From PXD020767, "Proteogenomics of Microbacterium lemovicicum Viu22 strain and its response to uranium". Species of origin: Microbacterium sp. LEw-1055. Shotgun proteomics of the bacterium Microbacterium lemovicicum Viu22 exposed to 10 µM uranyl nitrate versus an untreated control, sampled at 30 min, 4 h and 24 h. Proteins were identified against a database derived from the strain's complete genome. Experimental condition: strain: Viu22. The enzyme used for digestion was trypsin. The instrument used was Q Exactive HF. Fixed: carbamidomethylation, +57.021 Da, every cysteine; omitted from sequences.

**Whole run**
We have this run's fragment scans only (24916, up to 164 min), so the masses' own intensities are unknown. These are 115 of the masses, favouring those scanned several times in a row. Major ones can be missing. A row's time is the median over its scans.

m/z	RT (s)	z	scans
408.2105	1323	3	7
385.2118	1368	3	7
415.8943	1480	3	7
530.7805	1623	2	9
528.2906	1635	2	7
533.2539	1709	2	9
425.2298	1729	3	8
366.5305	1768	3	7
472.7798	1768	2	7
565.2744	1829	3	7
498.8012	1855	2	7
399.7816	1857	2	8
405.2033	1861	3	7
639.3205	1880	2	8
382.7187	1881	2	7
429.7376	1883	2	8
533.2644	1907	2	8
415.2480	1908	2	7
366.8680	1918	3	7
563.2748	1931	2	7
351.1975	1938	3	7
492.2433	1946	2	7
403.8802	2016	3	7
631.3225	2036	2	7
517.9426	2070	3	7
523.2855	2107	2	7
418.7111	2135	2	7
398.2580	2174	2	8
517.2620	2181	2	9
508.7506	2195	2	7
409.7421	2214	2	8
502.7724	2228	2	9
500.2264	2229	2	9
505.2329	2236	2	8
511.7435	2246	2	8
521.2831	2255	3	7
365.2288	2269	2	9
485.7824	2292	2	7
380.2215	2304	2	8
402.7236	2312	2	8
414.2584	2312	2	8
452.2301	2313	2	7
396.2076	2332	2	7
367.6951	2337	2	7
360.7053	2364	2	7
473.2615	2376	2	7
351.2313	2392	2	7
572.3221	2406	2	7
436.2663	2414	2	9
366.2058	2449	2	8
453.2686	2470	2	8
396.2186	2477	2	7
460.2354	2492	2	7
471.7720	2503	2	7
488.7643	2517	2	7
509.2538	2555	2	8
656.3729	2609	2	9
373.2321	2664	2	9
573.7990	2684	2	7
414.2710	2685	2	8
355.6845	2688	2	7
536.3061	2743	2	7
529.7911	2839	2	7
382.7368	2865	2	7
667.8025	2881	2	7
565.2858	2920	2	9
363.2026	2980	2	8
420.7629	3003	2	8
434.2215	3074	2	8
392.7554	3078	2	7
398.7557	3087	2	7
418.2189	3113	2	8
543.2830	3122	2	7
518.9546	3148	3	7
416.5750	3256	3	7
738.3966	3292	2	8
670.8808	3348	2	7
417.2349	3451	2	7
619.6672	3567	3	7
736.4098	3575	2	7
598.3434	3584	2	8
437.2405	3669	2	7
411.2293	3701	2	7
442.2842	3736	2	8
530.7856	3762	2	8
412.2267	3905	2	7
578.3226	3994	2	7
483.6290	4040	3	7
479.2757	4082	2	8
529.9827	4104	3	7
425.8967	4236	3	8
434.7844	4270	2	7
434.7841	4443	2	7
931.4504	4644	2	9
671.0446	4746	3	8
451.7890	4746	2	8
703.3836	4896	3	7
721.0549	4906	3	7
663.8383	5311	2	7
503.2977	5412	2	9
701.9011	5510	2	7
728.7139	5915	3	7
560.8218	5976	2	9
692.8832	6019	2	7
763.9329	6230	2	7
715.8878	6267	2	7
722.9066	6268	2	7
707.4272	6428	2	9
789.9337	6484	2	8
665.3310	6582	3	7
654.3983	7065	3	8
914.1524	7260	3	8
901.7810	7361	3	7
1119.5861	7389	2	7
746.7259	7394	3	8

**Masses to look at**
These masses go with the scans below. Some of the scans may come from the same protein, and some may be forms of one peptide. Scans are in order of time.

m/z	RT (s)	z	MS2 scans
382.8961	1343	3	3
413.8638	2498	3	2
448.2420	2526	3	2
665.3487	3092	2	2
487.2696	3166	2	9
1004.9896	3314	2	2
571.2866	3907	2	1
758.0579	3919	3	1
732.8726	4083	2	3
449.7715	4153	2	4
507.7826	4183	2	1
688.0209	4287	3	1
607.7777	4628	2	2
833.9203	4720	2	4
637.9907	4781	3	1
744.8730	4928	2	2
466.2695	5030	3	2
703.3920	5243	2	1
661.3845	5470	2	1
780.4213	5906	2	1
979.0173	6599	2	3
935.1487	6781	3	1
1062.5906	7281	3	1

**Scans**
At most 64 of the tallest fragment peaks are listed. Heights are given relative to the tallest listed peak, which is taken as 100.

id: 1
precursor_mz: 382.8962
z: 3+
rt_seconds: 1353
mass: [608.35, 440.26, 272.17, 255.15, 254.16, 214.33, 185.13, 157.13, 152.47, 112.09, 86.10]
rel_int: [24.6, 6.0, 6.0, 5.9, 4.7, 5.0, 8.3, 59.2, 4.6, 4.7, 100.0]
Annotation: y2+ at 272.17 | y4+ at 440.26 | y6+ at 608.35 | b2+ at 185.13 | y2-H2O+ at 254.16 | y2-NH3+ at 255.15 | a2+ at 157.13 | immonium L/I at 86.10 | immonium R-NH3 at 112.09
ID: AITPRPAPAPR
Certainty: 90%

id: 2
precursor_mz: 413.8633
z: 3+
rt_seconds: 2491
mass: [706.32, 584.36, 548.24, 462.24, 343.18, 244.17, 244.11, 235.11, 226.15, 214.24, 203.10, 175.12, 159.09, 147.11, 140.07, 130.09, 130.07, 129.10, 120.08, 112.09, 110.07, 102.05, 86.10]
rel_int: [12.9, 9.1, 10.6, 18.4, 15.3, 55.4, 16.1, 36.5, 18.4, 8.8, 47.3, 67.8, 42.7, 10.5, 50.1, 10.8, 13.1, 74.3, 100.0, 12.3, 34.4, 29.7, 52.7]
Annotation: y1+ at 175.12 | y3+ at 462.24 | y5+ at 706.32 | a2+ at 203.10 | immonium E at 102.05 | immonium R-NH3 at 112.09 | immonium F at 120.08 | immonium W at 159.09
ID: TEFREDTWR
Certainty: 90%

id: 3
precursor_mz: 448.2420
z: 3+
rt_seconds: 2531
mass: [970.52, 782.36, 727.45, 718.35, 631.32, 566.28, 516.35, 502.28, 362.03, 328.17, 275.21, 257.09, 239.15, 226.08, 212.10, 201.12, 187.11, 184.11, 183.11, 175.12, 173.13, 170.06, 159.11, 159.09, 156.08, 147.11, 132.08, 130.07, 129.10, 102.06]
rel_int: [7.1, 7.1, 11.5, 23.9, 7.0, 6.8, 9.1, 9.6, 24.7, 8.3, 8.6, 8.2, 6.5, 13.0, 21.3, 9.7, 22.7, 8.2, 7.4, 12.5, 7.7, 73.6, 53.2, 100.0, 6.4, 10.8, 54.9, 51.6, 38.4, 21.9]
Annotation: y1+ at 147.11 | y2+ at 275.21 | y4+ at 516.35 | y6+ at 727.45 | y1-H2O+ at 129.10 | immonium E at 102.06 | immonium W at 159.09
ID: WSVENPNLQKK
Certainty: 99%

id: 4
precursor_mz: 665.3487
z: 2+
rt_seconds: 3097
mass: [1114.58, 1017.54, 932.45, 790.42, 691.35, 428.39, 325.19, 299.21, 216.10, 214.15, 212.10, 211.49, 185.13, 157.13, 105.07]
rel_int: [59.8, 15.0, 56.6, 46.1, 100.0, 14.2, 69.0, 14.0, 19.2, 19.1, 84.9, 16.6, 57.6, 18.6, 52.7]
Annotation: y7+ at 691.35 | y8+ at 790.42 | y10+ at 1017.54 | y11+ at 1114.58 | b2+ at 216.10 | internal PNL at 325.19
ID: SQPNLVGYGAAPR
Certainty: 90%

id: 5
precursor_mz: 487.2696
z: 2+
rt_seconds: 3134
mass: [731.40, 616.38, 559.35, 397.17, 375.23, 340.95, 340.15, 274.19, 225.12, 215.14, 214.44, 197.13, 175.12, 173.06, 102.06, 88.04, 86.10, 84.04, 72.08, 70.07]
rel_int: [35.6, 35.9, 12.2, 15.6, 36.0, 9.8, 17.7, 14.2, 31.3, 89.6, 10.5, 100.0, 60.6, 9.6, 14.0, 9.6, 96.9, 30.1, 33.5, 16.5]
Annotation: y1+ at 175.12 | y2+ at 274.19 | y3+ at 375.23 | y5+ at 559.35 | y6+ at 616.38 | y7+ at 731.40 | b2-H2O+ at 225.12 | b3-H2O+ at 340.15 | b4-H2O+ at 397.17 | a1+ at 102.06 | a2+ at 215.14 | internal DG at 173.06 | immonium V at 72.08 | immonium E-H2O at 84.04 | immonium L/I at 86.10 | immonium D at 88.04
ID: ELDGALTVR
Certainty: 99%

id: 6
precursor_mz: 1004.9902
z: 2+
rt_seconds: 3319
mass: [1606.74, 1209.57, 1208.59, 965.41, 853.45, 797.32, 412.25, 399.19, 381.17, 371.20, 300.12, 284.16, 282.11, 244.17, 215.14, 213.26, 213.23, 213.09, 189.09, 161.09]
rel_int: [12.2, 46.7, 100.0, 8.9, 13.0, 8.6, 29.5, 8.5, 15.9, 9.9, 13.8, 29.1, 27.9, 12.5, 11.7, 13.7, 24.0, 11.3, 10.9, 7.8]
Annotation: y2+ at 244.17 | y4+ at 412.25 | y8+ at 853.45 | y11+ at 1208.59 | y15+ at 1606.74 | b2+ at 189.09 | b3-H2O+ at 284.16 | a2+ at 161.09 | internal PD at 213.09 | internal LT at 215.14 | internal PDS-H2O at 282.11 | internal PDS at 300.12 | internal PDSV at 399.19
ID: TSLTPDSVPEEPESQPAPK
Certainty: 90%

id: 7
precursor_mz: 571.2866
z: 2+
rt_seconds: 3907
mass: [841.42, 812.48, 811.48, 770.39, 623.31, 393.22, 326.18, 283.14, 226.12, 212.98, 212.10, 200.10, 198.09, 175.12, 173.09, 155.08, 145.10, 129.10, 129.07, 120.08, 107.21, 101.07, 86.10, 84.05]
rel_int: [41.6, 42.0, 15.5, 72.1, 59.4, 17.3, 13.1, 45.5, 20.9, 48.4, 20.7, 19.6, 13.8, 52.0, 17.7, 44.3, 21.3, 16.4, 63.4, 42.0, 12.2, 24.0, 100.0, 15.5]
Annotation: y1+ at 175.12 | y3+ at 393.22 | y5+ at 623.31 | y6+ at 770.39 | y7+ at 841.42 | b2+ at 129.07 | b3+ at 200.10 | b4-H2O+ at 283.14 | a2+ at 101.07 | internal AT-CO at 145.10 | internal AT-H2O at 155.08 | internal AT at 173.09 | immonium E-H2O at 84.05 | immonium F at 120.08
ID: AGATAFTEFAR
Certainty: 99%

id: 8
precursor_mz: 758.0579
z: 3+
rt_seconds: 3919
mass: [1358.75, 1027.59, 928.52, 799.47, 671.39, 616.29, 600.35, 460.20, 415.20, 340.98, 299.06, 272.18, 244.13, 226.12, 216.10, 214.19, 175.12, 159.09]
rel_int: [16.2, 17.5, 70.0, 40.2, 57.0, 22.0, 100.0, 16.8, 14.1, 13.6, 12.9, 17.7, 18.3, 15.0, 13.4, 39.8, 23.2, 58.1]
Annotation: y1+ at 175.12 | y5+ at 600.35 | y6+ at 671.39 | y7+ at 799.47 | y8+ at 928.52 | y9+ at 1027.59 | b4+ at 460.20 | b6+ at 616.29 | internal SQ at 216.10 | internal DK at 244.13 | immonium W at 159.09
ID: TDKDGVWIDSQVEKAPNLTR
Certainty: 90%

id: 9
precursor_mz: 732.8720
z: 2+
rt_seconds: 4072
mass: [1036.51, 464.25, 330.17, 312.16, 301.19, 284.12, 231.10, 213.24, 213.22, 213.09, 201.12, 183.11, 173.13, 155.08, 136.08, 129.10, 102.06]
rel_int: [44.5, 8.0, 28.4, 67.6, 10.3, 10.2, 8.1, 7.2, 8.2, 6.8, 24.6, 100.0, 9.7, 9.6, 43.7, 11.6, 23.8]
Annotation: y3+ at 301.19 | y4+ at 464.25 | y10+ at 1036.51 | b2+ at 201.12 | b3+ at 330.17 | y1-H2O+ at 129.10 | b2-H2O+ at 183.11 | b3-H2O+ at 312.16 | a2+ at 173.13 | internal PG at 155.08 | internal TE-H2O at 213.09 | internal TE at 231.10 | internal PGE at 284.12 | immonium E at 102.06 | immonium Y at 136.08
ID: VTEVPGEAAFYGPK
Certainty: 90%

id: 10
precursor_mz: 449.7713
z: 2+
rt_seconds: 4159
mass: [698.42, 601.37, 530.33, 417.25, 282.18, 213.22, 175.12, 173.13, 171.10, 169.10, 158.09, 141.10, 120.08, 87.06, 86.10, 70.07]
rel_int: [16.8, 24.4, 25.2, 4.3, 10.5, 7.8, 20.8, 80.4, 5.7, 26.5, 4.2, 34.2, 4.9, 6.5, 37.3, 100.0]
Annotation: y1+ at 175.12 | y3+ at 417.25 | y4+ at 530.33 | y5+ at 601.37 | y6+ at 698.42 | y1-NH3+ at 158.09 | a2+ at 173.13 | internal PA-CO at 141.10 | internal PA at 169.10 | internal LPA at 282.18 | immonium P at 70.07 | immonium L/I at 86.10
ID: SLPALLER
Certainty: 99%
Protein: Uncharacterized protein (NS220_03615, A0A147EZT1, Microbacterium testaceum)

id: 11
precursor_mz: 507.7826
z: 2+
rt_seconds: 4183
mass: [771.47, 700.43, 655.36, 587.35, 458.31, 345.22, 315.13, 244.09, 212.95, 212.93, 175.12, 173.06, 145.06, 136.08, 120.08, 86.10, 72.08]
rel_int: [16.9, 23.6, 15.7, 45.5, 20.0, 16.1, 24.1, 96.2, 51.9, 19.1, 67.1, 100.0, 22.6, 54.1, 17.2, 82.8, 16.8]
Annotation: y1+ at 175.12 | y3+ at 345.22 | y4+ at 458.31 | y5+ at 587.35 | y6+ at 700.43 | y7+ at 771.47 | b2+ at 173.06 | b3+ at 244.09 | b4+ at 315.13 | a2+ at 145.06 | immonium L/I at 86.10
ID: DGAAIEIGLR
Certainty: 85%
Could also be: DGAAIELGLR (15%)
I/L variants: identical fragment masses.
Protein: L-arabinose isomerase (araA, A0A2T7WBS6, Microbacterium testaceum)

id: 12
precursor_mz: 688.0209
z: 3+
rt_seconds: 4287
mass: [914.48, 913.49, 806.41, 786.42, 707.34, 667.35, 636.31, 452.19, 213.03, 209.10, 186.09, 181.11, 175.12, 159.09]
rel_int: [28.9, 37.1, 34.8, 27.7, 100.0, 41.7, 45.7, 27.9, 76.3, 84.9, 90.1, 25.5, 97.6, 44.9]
Annotation: y1+ at 175.12 | y5+ at 667.35 | y7+ at 913.49 | b2+ at 209.10 | b4+ at 452.19 | b6+ at 636.31 | b7+ at 707.34 | b8+ at 806.41 | a2+ at 181.11 | internal AN at 186.09
ID: HANEIAAVTNQFVNSYKR
Certainty: 90%

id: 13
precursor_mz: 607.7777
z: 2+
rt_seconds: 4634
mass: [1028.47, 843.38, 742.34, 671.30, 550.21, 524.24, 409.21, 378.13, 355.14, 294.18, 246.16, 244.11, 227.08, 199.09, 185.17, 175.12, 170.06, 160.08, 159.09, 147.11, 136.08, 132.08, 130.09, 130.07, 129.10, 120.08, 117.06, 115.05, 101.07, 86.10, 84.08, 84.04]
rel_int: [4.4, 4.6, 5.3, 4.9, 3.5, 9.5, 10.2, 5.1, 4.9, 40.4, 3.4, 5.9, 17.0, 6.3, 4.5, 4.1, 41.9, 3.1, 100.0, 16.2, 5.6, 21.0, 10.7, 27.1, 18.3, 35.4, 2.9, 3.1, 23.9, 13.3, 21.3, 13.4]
Annotation: y1+ at 147.11 | y2+ at 294.18 | y3+ at 409.21 | y4+ at 524.24 | y5+ at 671.30 | y6+ at 742.34 | y7+ at 843.38 | y9+ at 1028.47 | b2+ at 244.11 | y1-H2O+ at 129.10 | y1-NH3+ at 130.09 | b3-NH3+ at 355.14 | internal FDD at 378.13 | immonium Q-NH3 at 84.04 | immonium K-NH3 at 84.08 | immonium Q at 101.07 | immonium F at 120.08 | immonium W at 159.09
ID: WGQTAFDDFK
Certainty: 99%
Protein: Aconitate hydratase (acnA, A0A147EU82, Microbacterium testaceum)

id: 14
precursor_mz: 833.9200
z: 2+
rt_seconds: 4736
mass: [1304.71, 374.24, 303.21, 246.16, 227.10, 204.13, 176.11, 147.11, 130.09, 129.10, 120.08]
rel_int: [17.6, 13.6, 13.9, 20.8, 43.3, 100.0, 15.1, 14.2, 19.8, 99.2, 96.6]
Annotation: y1+ at 147.11 | y2+ at 204.13 | y3+ at 303.21 | y4+ at 374.24 | y1-H2O+ at 129.10 | y1-NH3+ at 130.09 | internal PE at 227.10 | immonium F at 120.08
ID: FTDPEIKEAFDAVGK
Certainty: 90%

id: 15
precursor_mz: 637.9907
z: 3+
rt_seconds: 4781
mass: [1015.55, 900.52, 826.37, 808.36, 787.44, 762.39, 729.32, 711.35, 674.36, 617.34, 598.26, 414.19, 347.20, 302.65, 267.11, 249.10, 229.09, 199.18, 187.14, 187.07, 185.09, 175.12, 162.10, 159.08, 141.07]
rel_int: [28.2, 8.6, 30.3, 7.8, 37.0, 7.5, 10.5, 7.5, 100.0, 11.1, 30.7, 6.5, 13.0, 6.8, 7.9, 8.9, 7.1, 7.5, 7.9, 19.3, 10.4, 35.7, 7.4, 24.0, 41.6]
Annotation: y1+ at 175.12 | y3+ at 347.20 | y6+ at 617.34 | y7+ at 674.36 | y8+ at 787.44 | y9+ at 900.52 | y10+ at 1015.55 | b2+ at 187.07 | y14-H2O++ at 762.39 | a2+ at 159.08 | internal PS at 185.09 | internal GGN at 229.09 | internal EH-H2O at 249.10 | internal EH at 267.11 | internal PSFEH at 598.26 | internal PSFEHI at 711.35
ID: ADPSFEHIDIIGGNVATR
Certainty: 90%

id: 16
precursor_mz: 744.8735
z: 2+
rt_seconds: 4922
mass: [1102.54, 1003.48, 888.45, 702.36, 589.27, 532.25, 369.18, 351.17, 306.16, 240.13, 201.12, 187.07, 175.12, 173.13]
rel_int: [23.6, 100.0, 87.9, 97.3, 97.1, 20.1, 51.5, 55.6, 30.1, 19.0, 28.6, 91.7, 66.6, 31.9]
Annotation: y1+ at 175.12 | y2+ at 306.16 | y4+ at 532.25 | y5+ at 589.27 | y6+ at 702.36 | y8+ at 888.45 | y9+ at 1003.48 | y10+ at 1102.54 | b2+ at 187.07 | b4-H2O+ at 369.18 | internal VT-CO at 173.13 | internal VT at 201.12
ID: EGVTVDSVLGPEMR
Certainty: 99%

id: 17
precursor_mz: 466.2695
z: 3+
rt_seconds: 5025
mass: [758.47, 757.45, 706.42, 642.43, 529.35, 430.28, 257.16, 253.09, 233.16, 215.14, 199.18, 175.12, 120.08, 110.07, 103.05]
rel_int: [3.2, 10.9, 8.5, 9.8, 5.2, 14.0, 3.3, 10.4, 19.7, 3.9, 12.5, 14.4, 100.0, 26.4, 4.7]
Annotation: y1+ at 175.12 | y4+ at 430.28 | y5+ at 529.35 | y6+ at 642.43 | y7+ at 757.45 | y2-NH3+ at 257.16 | a2+ at 233.16 | internal HD at 253.09 | immonium H at 110.07 | immonium F at 120.08
ID: FLLEHDLVGVVR
Certainty: 90%

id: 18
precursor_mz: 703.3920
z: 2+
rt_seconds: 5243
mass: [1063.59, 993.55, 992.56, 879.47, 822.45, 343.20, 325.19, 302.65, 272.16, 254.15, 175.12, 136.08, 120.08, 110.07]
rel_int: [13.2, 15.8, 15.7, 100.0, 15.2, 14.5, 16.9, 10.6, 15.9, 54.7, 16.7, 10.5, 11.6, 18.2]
Annotation: y1+ at 175.12 | y8+ at 822.45 | y9+ at 879.47 | y10+ at 992.56 | y11+ at 1063.59 | b3+ at 272.16 | b4+ at 343.20 | b3-H2O+ at 254.15 | b4-H2O+ at 325.19 | immonium F at 120.08
ID: ASLAAIGGTGIFATR
Certainty: 90%

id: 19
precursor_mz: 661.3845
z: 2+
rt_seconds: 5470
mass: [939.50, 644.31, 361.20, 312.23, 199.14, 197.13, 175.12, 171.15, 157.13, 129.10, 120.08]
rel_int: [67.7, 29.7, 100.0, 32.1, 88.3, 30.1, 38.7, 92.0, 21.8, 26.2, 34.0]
Annotation: y1+ at 175.12 | y2+ at 361.20 | y5+ at 644.31 | y8+ at 939.50 | b2+ at 199.14 | b3+ at 312.23 | a2+ at 171.15 | internal PV at 197.13
ID: VVIAPVVPADWR
Certainty: 99%

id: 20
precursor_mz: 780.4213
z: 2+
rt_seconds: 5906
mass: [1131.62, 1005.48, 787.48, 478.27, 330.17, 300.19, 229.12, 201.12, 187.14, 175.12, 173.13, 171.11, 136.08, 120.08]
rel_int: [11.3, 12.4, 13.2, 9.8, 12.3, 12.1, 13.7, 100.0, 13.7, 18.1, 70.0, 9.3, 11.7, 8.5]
Annotation: y4+ at 478.27 | y7+ at 787.48 | y11+ at 1131.62 | b2+ at 201.12 | b3+ at 300.19 | a2+ at 173.13 | internal VE at 229.12
ID: SLVEGTDAPLVSLMK
Certainty: 90%

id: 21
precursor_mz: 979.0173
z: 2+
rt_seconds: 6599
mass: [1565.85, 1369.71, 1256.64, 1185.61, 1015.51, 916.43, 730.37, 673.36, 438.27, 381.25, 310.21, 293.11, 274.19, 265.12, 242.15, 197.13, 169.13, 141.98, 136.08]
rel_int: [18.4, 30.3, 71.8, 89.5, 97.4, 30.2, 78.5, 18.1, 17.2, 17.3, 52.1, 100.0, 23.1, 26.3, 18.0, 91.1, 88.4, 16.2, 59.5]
Annotation: y2+ at 274.19 | y6+ at 730.37 | y8+ at 916.43 | y9+ at 1015.51 | y11+ at 1185.61 | y12+ at 1256.64 | y15+ at 1565.85 | b2+ at 293.11 | a2+ at 265.12 | internal VP-CO at 169.13 | internal VP at 197.13 | internal LAG at 242.15 | internal PVL at 310.21 | internal PVLA at 381.25 | internal PVLAG at 438.27 | immonium Y at 136.08
ID: YEVPVLAGIVADTPEEVR
Certainty: 99%

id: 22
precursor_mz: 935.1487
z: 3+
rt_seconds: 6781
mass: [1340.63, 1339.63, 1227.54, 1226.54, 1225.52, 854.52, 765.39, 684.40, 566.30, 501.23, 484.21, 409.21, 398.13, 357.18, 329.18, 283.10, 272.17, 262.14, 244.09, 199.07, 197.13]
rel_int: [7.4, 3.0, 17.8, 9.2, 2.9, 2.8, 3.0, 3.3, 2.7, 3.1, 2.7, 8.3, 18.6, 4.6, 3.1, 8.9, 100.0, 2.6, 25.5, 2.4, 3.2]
Annotation: y2+ at 272.17 | y6+ at 684.40 | b3+ at 244.09 | b4+ at 357.18 | a4+ at 329.18
ID: DAGLPVGAYTNLYATNEQAAVIIADPR
Certainty: 60%
Could also be: another sequence or form (40%)

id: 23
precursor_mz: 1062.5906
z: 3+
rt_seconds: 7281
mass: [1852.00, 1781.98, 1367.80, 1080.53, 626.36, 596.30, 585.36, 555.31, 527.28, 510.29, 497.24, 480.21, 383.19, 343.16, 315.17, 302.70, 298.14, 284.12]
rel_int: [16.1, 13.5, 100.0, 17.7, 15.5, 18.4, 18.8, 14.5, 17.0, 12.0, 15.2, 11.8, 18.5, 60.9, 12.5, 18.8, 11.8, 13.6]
Annotation: y5+ at 585.36 | y12+ at 1367.80 | y18+ at 1852.00 | b6+ at 527.28 | internal PDA at 284.12 | internal LGGD at 343.16 | internal VPDA at 383.19 | internal PDAVN at 497.24 | internal PDAVNV at 596.30
ID: LALGGDLVPDAVNVAGGAIDPYVRPGIPLVEK
Certainty: 60%
Could also be: another sequence or form (40%)

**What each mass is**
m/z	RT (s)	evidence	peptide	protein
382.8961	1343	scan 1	AITPRPAPAPR	-
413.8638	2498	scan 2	TEFREDTWR	-
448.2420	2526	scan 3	WSVENPNLQKK	-
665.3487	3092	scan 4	SQPNLVGYGAAPR	-
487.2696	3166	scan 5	ELDGALTVR	-
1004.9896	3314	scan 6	TSLTPDSVPEEPESQPAPK	-
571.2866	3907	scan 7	AGATAFTEFAR	-
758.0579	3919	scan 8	TDKDGVWIDSQVEKAPNLTR	-
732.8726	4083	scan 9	VTEVPGEAAFYGPK	-
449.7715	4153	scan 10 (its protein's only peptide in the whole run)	SLPALLER	Uncharacterized protein (A0A147EZT1) (rests on one peptide)
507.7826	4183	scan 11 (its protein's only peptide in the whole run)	DGAAIEIGLR	araA (rests on one peptide)
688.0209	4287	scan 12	HANEIAAVTNQFVNSYKR	-
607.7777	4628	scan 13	WGQTAFDDFK	acnA
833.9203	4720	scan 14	FTDPEIKEAFDAVGK	-
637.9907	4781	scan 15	ADPSFEHIDIIGGNVATR	-
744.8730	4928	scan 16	EGVTVDSVLGPEMR	-
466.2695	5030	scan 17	FLLEHDLVGVVR	-
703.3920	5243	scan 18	ASLAAIGGTGIFATR	-
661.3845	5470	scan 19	VVIAPVVPADWR	-
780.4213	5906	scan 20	SLVEGTDAPLVSLMK	-
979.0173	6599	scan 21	YEVPVLAGIVADTPEEVR	-
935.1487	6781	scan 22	DAGLPVGAYTNLYATNEQAAVIIADPR (uncertain)	-
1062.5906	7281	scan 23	LALGGDLVPDAVNVAGGAIDPYVRPGIPLVEK (uncertain)	-